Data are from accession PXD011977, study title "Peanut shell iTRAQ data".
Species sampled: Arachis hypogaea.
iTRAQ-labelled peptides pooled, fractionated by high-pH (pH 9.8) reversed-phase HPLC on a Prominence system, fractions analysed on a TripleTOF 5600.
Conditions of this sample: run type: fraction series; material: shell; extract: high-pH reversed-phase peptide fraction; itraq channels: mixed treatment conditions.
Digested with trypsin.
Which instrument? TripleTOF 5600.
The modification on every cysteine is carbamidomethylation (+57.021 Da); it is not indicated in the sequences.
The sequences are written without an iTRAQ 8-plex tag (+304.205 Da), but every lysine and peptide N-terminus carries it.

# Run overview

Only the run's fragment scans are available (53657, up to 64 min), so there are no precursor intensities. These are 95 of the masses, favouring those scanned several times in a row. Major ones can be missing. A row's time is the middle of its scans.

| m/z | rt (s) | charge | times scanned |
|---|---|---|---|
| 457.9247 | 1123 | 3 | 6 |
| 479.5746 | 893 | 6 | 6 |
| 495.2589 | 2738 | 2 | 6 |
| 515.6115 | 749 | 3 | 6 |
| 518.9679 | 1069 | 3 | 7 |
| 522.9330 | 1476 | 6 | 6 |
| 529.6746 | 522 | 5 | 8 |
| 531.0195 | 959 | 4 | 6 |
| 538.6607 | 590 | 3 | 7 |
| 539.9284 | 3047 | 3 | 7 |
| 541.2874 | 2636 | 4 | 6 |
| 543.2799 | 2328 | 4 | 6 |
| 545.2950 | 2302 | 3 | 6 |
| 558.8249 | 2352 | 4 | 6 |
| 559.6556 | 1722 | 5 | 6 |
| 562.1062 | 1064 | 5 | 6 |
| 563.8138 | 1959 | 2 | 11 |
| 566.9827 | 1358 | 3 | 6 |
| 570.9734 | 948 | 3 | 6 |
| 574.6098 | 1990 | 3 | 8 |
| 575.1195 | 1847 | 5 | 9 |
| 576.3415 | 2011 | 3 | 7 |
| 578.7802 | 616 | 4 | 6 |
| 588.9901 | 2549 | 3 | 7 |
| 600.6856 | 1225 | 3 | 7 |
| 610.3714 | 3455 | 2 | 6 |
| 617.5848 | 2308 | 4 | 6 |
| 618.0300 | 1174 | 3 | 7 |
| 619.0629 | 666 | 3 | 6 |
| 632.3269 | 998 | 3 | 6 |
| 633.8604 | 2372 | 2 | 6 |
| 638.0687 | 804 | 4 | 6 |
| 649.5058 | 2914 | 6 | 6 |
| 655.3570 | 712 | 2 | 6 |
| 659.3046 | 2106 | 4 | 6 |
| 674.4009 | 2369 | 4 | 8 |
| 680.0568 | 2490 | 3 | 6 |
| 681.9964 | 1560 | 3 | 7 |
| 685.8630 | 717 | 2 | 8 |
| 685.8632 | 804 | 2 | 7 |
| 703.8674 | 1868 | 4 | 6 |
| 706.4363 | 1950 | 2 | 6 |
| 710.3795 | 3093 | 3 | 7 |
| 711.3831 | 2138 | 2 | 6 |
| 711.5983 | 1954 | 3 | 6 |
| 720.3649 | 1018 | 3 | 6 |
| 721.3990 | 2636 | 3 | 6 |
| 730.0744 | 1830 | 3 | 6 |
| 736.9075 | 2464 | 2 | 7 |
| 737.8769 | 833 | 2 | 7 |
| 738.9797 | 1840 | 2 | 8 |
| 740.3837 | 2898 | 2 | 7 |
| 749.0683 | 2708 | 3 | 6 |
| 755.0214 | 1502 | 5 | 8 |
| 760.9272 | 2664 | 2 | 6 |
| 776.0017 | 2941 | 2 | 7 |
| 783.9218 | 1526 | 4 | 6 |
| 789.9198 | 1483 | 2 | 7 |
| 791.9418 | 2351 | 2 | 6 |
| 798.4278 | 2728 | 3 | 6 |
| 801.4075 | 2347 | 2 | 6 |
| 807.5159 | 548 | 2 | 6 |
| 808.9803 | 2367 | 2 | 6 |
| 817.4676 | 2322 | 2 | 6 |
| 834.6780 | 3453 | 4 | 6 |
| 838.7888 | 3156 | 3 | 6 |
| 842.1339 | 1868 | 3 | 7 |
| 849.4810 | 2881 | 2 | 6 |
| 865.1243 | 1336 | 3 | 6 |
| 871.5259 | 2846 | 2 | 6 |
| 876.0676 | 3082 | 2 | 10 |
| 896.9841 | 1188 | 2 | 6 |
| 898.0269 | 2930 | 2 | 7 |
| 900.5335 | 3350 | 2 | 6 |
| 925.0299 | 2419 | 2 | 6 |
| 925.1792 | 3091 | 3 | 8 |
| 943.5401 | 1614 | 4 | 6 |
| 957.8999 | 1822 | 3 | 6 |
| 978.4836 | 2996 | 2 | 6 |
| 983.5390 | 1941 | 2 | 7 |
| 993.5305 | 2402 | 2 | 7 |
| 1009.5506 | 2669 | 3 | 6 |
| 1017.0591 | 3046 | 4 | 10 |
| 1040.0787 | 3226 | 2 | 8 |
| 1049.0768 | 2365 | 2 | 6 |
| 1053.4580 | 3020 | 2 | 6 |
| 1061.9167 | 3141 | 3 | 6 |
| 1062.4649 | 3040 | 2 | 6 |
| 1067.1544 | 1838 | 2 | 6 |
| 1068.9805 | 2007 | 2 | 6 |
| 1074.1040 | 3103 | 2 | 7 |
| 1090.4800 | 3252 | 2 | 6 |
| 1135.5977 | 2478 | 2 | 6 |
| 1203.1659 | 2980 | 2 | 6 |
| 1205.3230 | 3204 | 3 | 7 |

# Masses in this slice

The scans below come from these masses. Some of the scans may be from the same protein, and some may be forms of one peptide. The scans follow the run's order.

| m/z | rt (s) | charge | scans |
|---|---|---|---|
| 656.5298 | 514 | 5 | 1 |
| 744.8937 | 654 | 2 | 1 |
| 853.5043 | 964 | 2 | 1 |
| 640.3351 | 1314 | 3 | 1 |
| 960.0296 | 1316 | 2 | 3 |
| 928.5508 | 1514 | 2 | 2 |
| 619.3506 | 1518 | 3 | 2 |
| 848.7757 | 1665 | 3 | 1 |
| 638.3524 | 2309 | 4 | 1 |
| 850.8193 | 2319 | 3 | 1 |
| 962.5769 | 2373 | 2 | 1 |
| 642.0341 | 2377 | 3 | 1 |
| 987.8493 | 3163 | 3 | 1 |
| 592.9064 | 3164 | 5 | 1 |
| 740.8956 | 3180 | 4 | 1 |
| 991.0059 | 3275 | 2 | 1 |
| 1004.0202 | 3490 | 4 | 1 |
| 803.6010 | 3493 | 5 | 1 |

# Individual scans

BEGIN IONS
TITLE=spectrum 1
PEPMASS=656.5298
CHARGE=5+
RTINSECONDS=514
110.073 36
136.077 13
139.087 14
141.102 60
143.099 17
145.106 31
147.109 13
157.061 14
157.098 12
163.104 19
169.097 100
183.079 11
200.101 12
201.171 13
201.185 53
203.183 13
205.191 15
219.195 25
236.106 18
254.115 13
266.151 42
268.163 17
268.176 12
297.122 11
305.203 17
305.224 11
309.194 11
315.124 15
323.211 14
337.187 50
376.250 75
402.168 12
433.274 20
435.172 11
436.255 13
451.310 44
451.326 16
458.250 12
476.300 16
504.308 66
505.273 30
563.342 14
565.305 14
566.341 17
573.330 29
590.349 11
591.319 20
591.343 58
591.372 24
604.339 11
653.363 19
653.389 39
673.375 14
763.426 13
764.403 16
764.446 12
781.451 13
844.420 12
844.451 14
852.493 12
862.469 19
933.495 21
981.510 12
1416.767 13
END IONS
Peak identities: 451.326 -> y1; 566.341 -> y2; 653.389 -> y3; 781.451 -> y4; 981.510 -> y6; 1416.767 -> y11; 376.250 -> b1; 504.308 -> b2; 591.343 -> b3; 862.469 -> b6; 933.495 -> b7; 763.426 -> y4-H2O; 764.403 -> y4-NH3; 573.330 -> b3-H2O; 844.451 -> b6-H2O; 563.342 -> a3; 266.151 -> internal PAP; 337.187 -> internal PAPA; 436.255 -> internal PAPAV
Proposed peptide: AQSPSSASSSASSSPAPAPAPAVEAQSDK
Confidence: probable

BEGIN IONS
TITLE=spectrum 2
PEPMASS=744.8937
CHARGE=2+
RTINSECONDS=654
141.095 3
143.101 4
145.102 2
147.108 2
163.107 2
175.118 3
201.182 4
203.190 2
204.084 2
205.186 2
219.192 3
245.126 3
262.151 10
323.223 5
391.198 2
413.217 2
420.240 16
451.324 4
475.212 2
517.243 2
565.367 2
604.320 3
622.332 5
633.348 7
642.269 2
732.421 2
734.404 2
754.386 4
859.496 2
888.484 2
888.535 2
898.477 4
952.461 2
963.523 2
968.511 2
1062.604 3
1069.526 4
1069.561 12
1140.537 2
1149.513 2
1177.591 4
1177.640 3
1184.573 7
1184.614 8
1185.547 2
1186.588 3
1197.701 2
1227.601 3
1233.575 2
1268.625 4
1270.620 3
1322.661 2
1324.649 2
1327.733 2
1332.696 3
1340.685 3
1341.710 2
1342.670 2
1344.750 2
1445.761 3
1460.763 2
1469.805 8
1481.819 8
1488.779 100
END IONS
Peak identities: 175.118 -> y1; 262.151 -> y2; 391.198 -> y3; 754.386 -> y6; 968.511 -> y8; 1069.561 -> y9; 420.240 -> b1; 622.332 -> b3; 898.477 -> b5; 245.126 -> y2-NH3; 475.212 -> y4-NH3; 604.320 -> b3-H2O; 1488.779 -> prec
Proposed peptide: DTTIYVTESR
Confidence: confident

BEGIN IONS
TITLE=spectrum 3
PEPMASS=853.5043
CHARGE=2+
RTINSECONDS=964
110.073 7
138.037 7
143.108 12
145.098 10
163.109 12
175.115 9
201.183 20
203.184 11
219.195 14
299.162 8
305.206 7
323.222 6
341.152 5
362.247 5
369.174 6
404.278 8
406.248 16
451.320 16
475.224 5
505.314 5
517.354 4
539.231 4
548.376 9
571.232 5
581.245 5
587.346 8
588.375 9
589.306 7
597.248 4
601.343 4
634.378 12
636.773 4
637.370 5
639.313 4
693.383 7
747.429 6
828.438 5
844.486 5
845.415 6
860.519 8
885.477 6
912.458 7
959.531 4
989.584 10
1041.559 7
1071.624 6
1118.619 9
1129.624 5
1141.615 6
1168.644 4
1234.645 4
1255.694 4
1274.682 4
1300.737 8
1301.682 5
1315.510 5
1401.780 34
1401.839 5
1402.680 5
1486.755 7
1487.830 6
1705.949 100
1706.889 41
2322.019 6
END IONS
Peak identities: 451.320 -> y1; 588.375 -> y2; 959.531 -> y5; 601.343 -> y7(2+); 1300.737 -> y8; 634.378 -> b3; 989.584 -> b6; 1118.619 -> b7; 1255.694 -> b8; 828.438 -> y4-H2O; 844.486 -> prec-H2O(2+); 110.073 -> immonium H
Proposed peptide: TVELIEEHK
Confidence: confident

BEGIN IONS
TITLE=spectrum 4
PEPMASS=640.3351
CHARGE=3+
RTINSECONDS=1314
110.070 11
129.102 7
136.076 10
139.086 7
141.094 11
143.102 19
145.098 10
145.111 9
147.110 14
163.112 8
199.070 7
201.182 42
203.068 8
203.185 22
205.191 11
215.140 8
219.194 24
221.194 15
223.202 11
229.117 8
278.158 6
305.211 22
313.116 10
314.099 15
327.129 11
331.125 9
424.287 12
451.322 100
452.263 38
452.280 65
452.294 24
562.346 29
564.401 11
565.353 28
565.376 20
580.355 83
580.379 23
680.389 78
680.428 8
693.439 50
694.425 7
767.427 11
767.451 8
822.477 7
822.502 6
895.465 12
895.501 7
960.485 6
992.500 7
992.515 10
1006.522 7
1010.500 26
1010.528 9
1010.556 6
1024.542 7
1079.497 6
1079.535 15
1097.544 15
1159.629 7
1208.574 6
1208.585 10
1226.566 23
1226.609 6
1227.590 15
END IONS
Peak identities: 451.322 -> y1; 580.355 -> y2; 693.439 -> y3; 822.477 -> y4; 1024.542 -> y6; 452.280 -> b1; 565.376 -> b2; 680.389 -> b3; 767.427 -> b4; 895.465 -> b5; 1010.500 -> b6; 1097.544 -> b7; 1226.566 -> b8; 562.346 -> y2-H2O; 1006.522 -> y6-H2O; 992.500 -> b6-H2O; 1079.535 -> b7-H2O; 1208.574 -> b8-H2O; 424.287 -> a1; 229.117 -> internal LD; 331.125 -> internal DSQ; 305.211 -> cleaved tag
Proposed peptide: FLDSQDSELEK
Confidence: confident

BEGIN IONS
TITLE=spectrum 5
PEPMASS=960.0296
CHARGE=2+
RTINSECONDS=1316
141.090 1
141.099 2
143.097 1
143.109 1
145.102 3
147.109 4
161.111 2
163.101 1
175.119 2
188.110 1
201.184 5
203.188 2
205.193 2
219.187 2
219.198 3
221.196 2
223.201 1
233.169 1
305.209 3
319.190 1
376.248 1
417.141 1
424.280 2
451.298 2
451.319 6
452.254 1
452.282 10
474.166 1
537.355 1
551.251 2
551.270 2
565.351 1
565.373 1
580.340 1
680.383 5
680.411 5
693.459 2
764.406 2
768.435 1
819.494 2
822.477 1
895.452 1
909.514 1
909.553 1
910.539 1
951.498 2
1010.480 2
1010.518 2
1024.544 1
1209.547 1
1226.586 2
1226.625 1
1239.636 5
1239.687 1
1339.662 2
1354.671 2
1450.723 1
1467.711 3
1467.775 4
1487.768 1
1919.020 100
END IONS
Same neutral mass as scan 4, in a different charge state and at about the same time. Recurring here: that scan's b1, b2, b3, b6, b8, y1, y4 and y6.
Peak identities: 451.319 -> y1; 822.477 -> y4; 909.514 -> y5; 1024.544 -> y6; 1239.636 -> y8; 1354.671 -> y9; 1467.775 -> y10; 452.282 -> b1; 565.373 -> b2; 680.383 -> b3; 1010.518 -> b6; 1226.586 -> b8; 1339.662 -> b9; 1209.547 -> b8-NH3; 1450.723 -> b10-H2O; 424.280 -> a1; 951.498 -> prec-NH3(2+); 1919.020 -> prec
Proposed peptide: FLDSQDSELEK
Confidence: confident

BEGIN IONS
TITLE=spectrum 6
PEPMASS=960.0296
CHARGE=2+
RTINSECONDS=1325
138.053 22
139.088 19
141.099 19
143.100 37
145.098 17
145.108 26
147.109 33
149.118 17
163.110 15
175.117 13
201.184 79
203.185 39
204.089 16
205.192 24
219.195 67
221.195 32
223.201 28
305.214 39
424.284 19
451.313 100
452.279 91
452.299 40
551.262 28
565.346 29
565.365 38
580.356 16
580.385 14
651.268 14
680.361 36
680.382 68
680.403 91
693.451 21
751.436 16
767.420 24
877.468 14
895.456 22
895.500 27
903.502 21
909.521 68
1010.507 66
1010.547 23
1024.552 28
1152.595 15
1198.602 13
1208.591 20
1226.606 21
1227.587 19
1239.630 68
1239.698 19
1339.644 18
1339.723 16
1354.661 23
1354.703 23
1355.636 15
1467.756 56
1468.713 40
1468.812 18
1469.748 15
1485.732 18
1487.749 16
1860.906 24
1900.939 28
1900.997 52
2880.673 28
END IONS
Same precursor as scan 5 and at about the same time. Shared peaks include that scan's b8, b9, y1, y5, y6, y8, y9 and y10.
Peak identities: 451.313 -> y1; 580.356 -> y2; 693.451 -> y3; 909.521 -> y5; 1024.552 -> y6; 1152.595 -> y7; 1239.630 -> y8; 1354.661 -> y9; 1467.756 -> y10; 452.279 -> b1; 565.365 -> b2; 680.382 -> b3; 767.420 -> b4; 895.500 -> b5; 1010.507 -> b6; 1226.606 -> b8; 1339.644 -> b9; 1468.713 -> b10; 877.468 -> b5-H2O; 1208.591 -> b8-H2O; 424.284 -> a1; 305.214 -> cleaved tag
Proposed peptide: FLDSQDSELEK
Confidence: confident

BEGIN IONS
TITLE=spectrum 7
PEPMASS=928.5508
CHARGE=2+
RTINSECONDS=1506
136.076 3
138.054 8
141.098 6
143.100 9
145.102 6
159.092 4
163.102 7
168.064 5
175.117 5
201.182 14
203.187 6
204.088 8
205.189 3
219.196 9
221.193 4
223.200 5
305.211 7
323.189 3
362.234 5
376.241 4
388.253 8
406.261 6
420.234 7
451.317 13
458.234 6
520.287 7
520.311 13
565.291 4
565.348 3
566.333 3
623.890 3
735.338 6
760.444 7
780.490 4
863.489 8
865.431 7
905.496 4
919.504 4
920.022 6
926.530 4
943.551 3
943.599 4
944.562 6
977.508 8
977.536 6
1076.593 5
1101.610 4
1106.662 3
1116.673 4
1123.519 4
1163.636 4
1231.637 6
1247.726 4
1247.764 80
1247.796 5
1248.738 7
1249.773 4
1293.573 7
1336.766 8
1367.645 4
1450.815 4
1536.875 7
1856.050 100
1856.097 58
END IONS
Peak identities: 451.317 -> y1; 780.490 -> y4; 1336.766 -> y9; 1450.815 -> y10; 406.261 -> b1; 520.311 -> b2; 863.489 -> b5; 977.536 -> b6; 1076.593 -> b7; 1163.636 -> b8; 920.022 -> prec-NH3(2+); 305.211 -> cleaved tag
Proposed peptide: TNPFVNVSLEK
Confidence: probable

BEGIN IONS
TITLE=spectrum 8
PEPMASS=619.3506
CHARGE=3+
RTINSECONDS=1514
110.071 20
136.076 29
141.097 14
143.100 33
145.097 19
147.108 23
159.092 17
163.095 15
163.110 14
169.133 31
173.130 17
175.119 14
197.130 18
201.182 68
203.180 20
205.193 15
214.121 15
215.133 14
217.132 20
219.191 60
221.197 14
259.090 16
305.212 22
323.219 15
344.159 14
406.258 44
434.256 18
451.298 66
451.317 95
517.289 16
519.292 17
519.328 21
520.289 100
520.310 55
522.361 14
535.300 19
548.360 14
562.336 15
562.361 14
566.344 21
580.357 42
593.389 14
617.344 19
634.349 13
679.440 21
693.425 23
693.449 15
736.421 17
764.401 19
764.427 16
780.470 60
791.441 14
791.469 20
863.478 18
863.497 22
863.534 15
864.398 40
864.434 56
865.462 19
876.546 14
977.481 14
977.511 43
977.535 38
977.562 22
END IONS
The same neutral mass as scan 7, at another charge and at about the same time. Shared peaks include that scan's b1, b2, b5, b6 and y1.
Peak identities: 451.317 -> y1; 580.357 -> y2; 693.449 -> y3; 780.470 -> y4; 406.258 -> b1; 520.310 -> b2; 617.344 -> b3; 764.427 -> b4; 863.497 -> b5; 977.535 -> b6; 562.361 -> y2-H2O; 305.212 -> cleaved tag
Proposed peptide: TNPFVNVSLEK
Confidence: confident

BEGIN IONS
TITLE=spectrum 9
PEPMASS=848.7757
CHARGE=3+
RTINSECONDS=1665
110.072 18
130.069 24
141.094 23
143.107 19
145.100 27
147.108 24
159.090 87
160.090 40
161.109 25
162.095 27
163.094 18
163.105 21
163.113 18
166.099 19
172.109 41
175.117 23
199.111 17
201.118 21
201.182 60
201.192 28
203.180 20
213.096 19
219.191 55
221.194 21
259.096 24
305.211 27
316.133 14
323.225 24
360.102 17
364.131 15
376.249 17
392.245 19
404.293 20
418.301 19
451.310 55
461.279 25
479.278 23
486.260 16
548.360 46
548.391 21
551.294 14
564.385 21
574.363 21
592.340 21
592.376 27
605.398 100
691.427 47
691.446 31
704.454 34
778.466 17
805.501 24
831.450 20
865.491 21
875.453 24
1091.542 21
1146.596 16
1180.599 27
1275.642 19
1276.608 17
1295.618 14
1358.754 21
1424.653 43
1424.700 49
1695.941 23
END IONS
Peak identities: 451.310 -> y1; 548.360 -> y2; 605.398 -> y3; 704.454 -> y4; 805.501 -> y5; 392.245 -> b1; 479.278 -> b2; 691.427 -> b4; 778.466 -> b5; 865.491 -> b6; 1180.599 -> b9; 1295.618 -> b10; 1424.653 -> b11; 360.102 -> internal EDD; 159.090 -> immonium W; 305.211 -> cleaved tag
Proposed peptide: SSLVSSAEDDEWETVGPK
Confidence: confident

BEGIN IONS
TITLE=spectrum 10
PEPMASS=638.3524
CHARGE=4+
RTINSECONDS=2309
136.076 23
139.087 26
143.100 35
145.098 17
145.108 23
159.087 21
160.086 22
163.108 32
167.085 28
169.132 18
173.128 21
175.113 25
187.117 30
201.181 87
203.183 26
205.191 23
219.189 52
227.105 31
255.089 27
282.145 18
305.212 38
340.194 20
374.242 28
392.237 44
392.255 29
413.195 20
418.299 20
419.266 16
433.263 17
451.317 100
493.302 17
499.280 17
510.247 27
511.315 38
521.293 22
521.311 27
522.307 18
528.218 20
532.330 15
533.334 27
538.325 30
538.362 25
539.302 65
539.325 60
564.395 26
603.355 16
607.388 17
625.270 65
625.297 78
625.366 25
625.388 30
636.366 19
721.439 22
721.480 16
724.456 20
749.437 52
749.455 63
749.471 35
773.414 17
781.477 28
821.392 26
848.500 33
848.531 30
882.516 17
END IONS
Peak identities: 451.317 -> y1; 538.362 -> y2; 625.388 -> y3; 724.456 -> y4; 781.477 -> y5; 882.516 -> y6; 392.237 -> b1; 539.325 -> b2; 636.366 -> b3; 749.455 -> b4; 848.531 -> b5; 521.311 -> b2-H2O; 511.315 -> a2; 282.145 -> internal PPS; 305.212 -> cleaved tag
Proposed peptide: SFPLVPPSLDDPVTGVSSK
Confidence: confident

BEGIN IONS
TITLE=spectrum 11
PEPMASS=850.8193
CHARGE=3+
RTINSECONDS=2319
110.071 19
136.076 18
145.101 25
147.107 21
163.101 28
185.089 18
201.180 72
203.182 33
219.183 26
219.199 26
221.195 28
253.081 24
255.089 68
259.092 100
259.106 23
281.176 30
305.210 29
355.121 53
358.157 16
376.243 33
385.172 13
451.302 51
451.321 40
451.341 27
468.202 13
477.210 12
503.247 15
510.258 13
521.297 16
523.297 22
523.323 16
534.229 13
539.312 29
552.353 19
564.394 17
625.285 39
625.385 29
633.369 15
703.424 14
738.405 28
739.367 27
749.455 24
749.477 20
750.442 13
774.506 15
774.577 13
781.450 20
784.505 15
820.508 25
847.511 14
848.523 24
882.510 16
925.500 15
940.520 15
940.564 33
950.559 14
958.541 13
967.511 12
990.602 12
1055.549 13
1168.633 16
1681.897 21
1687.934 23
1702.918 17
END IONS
The same neutral mass as scan 10, at another charge and at about the same time. Recurring here: that scan's b2, b4, b5, y1, y3 and y6.
Peak identities: 451.321 -> y1; 625.385 -> y3; 882.510 -> y6; 1702.918 -> y14; 539.312 -> b2; 749.455 -> b4; 848.523 -> b5; 521.297 -> b2-H2O
Proposed peptide: SFPLVPPSLDDPVTGVSSK
Confidence: probable

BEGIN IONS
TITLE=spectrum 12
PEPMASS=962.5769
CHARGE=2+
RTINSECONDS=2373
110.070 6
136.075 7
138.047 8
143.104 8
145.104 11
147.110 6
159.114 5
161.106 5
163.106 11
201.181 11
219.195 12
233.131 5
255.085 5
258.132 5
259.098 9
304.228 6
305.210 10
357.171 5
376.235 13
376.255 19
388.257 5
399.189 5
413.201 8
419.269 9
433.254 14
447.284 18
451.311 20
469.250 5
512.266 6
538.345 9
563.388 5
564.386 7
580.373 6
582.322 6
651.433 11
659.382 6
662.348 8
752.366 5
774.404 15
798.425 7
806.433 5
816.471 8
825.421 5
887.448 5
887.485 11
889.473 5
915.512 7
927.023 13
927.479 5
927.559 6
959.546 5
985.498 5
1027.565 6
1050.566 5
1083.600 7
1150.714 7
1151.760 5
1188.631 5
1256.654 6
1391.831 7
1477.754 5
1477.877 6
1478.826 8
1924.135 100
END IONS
Peak identities: 451.311 -> y1; 538.345 -> y2; 651.433 -> y3; 1150.714 -> y8; 376.255 -> b1; 447.284 -> b2; 774.404 -> b5; 887.485 -> b6; 305.210 -> cleaved tag
Proposed peptide: AAPDDLVSSILSK
Confidence: confident

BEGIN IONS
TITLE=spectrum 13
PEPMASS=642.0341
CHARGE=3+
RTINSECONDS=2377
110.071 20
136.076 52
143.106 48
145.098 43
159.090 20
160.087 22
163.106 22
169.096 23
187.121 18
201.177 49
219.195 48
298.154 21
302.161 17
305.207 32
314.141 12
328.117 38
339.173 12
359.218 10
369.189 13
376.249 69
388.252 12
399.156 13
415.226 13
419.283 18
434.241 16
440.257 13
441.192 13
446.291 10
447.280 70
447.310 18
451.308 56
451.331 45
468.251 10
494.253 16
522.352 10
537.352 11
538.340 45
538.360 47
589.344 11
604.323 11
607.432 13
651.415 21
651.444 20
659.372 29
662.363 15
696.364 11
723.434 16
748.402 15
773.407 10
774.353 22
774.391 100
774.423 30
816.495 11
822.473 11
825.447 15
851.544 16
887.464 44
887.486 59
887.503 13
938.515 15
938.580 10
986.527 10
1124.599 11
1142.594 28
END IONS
The same neutral mass as scan 12, in a different charge state and at about the same time. Recurring here: that scan's b1, b2, b5, b6 and y3.
Peak identities: 538.360 -> y2; 651.444 -> y3; 851.544 -> y5; 938.580 -> y6; 376.249 -> b1; 447.280 -> b2; 659.372 -> b4; 774.391 -> b5; 887.486 -> b6; 986.527 -> b7; 1142.594 -> b9-H2O
Proposed peptide: AAPDDLVSSILSK
Confidence: confident

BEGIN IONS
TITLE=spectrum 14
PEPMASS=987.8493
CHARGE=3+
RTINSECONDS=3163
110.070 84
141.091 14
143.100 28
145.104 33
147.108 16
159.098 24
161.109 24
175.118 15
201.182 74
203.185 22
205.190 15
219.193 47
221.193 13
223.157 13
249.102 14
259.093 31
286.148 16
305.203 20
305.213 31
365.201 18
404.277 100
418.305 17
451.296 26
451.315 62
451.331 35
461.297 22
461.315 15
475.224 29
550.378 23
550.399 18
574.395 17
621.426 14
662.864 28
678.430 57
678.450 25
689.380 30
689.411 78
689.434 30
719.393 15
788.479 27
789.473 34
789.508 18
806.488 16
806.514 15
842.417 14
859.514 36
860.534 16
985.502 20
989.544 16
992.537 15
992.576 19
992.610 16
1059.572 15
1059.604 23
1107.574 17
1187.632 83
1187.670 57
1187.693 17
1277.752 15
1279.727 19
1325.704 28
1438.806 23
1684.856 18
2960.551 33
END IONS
Peak identities: 451.315 -> y1; 550.378 -> y2; 621.426 -> y3; 678.450 -> y4; 806.514 -> y5; 992.576 -> y6; 404.277 -> b1; 461.297 -> b2; 574.395 -> b3; 689.411 -> b4; 788.479 -> b5; 859.514 -> b6; 1059.604 -> b8; 1187.670 -> b9; 662.864 -> b10(2+); 719.393 -> b11(2+); 789.473 -> y5-NH3; 2960.551 -> prec; 110.070 -> immonium H; 305.213 -> cleaved tag
Proposed peptide: VGLDVAEAQHLMDGLDWQGAVK isolated at M+1
Confidence: unlikely
Also possible: VGLDVAEAQ[Deamidated]HLMDGLDWQGAVK, unlikely
The 1 Da shift has two readings: isotope or deamidation.

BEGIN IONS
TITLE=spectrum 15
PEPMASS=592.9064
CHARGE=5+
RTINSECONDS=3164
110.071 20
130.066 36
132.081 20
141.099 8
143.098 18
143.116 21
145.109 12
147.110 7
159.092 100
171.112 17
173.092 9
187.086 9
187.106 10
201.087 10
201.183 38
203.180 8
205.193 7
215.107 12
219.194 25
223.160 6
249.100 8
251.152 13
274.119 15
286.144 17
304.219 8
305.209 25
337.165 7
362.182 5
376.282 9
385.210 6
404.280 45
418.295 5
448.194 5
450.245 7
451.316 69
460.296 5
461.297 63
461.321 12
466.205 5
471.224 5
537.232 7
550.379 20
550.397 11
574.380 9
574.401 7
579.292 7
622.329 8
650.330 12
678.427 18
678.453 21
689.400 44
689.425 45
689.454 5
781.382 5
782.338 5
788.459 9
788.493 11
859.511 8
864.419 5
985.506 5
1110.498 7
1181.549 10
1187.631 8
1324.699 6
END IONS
Peak identities: 451.316 -> y1; 550.379 -> y2; 678.453 -> y4; 404.280 -> b1; 461.297 -> b2; 574.380 -> b3; 689.425 -> b4; 788.493 -> b5; 859.511 -> b6; 1187.631 -> b9; 1324.699 -> b10; 376.282 -> a1; 143.116 -> internal GL-CO; 171.112 -> internal GL; 173.092 -> internal AE-CO; 201.087 -> internal AE; 450.245 -> internal AQHL; 466.205 -> internal EAQH; 110.071 -> immonium H; 159.092 -> immonium W; 305.209 -> cleaved tag
Proposed peptide: VGLDVAEAQHLMDGLDWQGAVK
Confidence: probable

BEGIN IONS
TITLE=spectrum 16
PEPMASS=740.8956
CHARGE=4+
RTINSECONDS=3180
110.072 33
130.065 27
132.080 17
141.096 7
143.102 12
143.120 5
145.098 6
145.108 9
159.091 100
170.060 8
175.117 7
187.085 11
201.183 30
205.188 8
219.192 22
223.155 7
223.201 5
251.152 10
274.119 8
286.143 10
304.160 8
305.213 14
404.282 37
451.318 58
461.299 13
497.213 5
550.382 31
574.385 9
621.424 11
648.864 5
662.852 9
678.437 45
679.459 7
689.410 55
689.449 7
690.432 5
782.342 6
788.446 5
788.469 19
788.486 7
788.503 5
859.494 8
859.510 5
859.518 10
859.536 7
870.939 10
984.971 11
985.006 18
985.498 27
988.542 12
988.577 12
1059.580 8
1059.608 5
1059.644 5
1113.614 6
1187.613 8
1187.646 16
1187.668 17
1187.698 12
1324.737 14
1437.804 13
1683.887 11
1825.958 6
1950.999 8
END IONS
Same neutral mass as scan 15, in a different charge state and at about the same time. The peaks in common include scan 15's b2, b3, b4, b5, b6, y1, y2 and y4.
Peak identities: 451.318 -> y1; 550.382 -> y2; 621.424 -> y3; 678.437 -> y4; 404.282 -> b1; 461.299 -> b2; 574.385 -> b3; 689.410 -> b4; 788.486 -> b5; 859.518 -> b6; 988.577 -> b7; 1059.608 -> b8; 1187.668 -> b9; 1324.737 -> b10; 662.852 -> b10(2+); 1437.804 -> b11; 1683.887 -> b13; 870.939 -> b14(2+); 985.006 -> b16(2+); 1950.999 -> b16-H2O; 223.155 -> internal HL-CO; 251.152 -> internal HL; 110.072 -> immonium H; 159.091 -> immonium W; 305.213 -> cleaved tag
Proposed peptide: VGLDVAEAQHLMDGLDWQGAVK
Confidence: confident

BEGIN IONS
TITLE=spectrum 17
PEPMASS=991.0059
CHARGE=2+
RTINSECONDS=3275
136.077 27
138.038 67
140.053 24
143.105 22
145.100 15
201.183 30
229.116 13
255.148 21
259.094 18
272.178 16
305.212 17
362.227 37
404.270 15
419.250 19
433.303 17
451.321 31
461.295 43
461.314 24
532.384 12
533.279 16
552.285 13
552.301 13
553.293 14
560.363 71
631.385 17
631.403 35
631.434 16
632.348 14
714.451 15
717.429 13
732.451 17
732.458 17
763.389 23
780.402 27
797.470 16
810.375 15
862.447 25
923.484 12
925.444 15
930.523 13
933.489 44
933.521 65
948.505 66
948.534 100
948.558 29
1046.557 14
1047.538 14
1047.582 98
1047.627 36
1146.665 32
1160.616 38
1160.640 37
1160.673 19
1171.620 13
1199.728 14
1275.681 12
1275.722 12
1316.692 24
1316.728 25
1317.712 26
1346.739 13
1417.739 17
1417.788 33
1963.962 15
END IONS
Peak identities: 552.301 -> y4; 780.402 -> y6; 419.250 -> b1; 923.484 -> b5; 763.389 -> y6-NH3; 136.077 -> immonium Y; 305.212 -> cleaved tag
Proposed peptide: NFEDIYDLDVFMR
Confidence: probable

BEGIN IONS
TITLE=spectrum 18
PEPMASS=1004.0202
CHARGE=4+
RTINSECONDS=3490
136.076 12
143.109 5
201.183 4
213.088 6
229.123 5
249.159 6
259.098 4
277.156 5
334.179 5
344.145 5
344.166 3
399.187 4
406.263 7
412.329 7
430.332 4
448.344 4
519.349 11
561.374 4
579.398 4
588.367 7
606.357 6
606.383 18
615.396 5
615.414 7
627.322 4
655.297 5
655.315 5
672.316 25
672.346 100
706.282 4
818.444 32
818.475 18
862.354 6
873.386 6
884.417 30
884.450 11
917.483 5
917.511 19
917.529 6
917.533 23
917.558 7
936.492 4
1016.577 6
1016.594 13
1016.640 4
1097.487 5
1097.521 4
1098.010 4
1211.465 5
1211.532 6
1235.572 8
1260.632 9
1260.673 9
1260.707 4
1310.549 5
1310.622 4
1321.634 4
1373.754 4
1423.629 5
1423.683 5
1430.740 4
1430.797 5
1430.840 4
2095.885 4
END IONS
Peak identities: 672.346 -> y6; 884.417 -> y8; 873.386 -> y16(2+); 1097.487 -> y20(2+); 1235.572 -> y22(2+); 406.263 -> b1; 519.349 -> b2; 606.383 -> b3; 818.444 -> b5; 917.529 -> b6; 1016.594 -> b7; 1260.673 -> b9; 1373.754 -> b10; 1430.740 -> b11; 655.315 -> y6-NH3; 588.367 -> b3-H2O; 213.088 -> internal PD; 249.159 -> internal IY-CO; 277.156 -> internal IY; 334.179 -> internal GIY; 344.145 -> internal VED; 399.187 -> internal SPDV; 655.297 -> internal PDVVED; 136.076 -> immonium Y
Proposed peptide: TLSPDVVEDLGIYIVSFDRPGYGESDPDPNQTGR
Confidence: probable

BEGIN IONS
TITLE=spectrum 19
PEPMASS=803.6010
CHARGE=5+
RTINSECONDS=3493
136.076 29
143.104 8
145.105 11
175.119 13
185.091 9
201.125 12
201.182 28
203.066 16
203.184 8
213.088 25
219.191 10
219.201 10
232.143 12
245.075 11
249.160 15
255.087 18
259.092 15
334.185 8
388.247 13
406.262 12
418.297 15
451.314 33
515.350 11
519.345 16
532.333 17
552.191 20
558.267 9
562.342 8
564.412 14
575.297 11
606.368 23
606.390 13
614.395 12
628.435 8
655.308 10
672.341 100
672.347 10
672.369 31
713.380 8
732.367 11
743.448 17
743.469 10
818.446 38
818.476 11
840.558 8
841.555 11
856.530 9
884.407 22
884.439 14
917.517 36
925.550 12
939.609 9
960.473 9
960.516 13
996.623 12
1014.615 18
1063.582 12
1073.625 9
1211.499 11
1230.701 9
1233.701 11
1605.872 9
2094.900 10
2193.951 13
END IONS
Peak identities: 175.119 -> y1; 232.143 -> y2; 575.297 -> y5; 672.341 -> y6; 884.407 -> y8; 2094.900 -> y19; 2193.951 -> y20; 406.262 -> b1; 519.345 -> b2; 606.368 -> b3; 818.446 -> b5; 917.517 -> b6; 558.267 -> y5-NH3; 655.308 -> y6-NH3; 136.076 -> immonium Y
Proposed peptide: TLSPDVVEDLGIYIVSFDRPGYGESDPDPNQTGR isolated at M+1
Confidence: probable

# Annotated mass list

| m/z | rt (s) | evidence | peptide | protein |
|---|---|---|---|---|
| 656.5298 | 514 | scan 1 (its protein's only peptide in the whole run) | AQSPSSASSSASSSPAPAPAPAVEAQSDK | Dihydrolipoamide acetyltransferase component of pyruvate dehydrogenase complex (A0A444XTX5) (rests on one peptide) |
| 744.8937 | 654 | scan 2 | DTTIYVTESR | O-fucosyltransferase family protein (A0A444XBP1) |
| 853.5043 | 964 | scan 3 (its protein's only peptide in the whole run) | TVELIEEHK | AAA+ ATPase domain-containing protein (A0A445E465) (rests on one peptide) |
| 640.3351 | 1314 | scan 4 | FLDSQDSELEK | O-fucosyltransferase family protein (A0A444XBP1) |
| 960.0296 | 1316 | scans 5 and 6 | FLDSQDSELEK | O-fucosyltransferase family protein (A0A444XBP1) |
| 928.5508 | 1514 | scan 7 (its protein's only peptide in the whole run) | TNPFVNVSLEK | Lipoyl-binding domain-containing protein (A0A444X1X5) (rests on one peptide) |
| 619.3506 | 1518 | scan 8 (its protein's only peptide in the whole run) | TNPFVNVSLEK | Lipoyl-binding domain-containing protein (A0A444X1X5) (rests on one peptide) |
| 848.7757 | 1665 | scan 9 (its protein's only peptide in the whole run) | SSLVSSAEDDEWETVGPK | Ubiquitin carboxyl-terminal hydrolase (A0A445E245) (rests on one peptide) |
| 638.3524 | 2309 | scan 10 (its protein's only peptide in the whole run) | SFPLVPPSLDDPVTGVSSK | Cysteine-rich receptor-like protein kinase (A0A445BFH8) (rests on one peptide) |
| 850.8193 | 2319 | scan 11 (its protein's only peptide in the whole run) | SFPLVPPSLDDPVTGVSSK | Cysteine-rich receptor-like protein kinase (A0A445BFH8) (rests on one peptide) |
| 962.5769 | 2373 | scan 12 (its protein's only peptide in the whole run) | AAPDDLVSSILSK | Plastid lipid-associated protein/fibrillin conserved domain-containing protein (A0A445CVZ1) (rests on one peptide) |
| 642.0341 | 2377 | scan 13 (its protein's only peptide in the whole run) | AAPDDLVSSILSK | Plastid lipid-associated protein/fibrillin conserved domain-containing protein (A0A445CVZ1) (rests on one peptide) |
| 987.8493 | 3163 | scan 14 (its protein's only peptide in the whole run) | VGLDVAEAQHLMDGLDWQGAVK isolated at M+1 (only a guess) | Dienelactone hydrolase domain-containing protein (A0A445A5Z7), if the peptide is right (rests on one peptide) |
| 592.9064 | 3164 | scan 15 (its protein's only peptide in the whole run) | VGLDVAEAQHLMDGLDWQGAVK | Dienelactone hydrolase domain-containing protein (A0A445A5Z7) (rests on one peptide) |
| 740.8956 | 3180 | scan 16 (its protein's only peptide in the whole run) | VGLDVAEAQHLMDGLDWQGAVK | Dienelactone hydrolase domain-containing protein (A0A445A5Z7) (rests on one peptide) |
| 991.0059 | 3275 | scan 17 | NFEDIYDLDVFMR | O-fucosyltransferase family protein (A0A444XBP1) |
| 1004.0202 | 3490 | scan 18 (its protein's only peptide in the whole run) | TLSPDVVEDLGIYIVSFDRPGYGESDPDPNQTGR | AB hydrolase-1 domain-containing protein (A0A445CQG9) (rests on one peptide) |
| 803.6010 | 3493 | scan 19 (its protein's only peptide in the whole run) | TLSPDVVEDLGIYIVSFDRPGYGESDPDPNQTGR isolated at M+1 | AB hydrolase-1 domain-containing protein (A0A445CQG9) (rests on one peptide) |

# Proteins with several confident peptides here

- Scans 2, 4, 5, 6 and 17: 3 peptides of O-fucosyltransferase family protein (Ahy_B09g094593, A0A444XBP1). These scans cover residues 133-145, 297-306 and 336-346 of its 442 residues.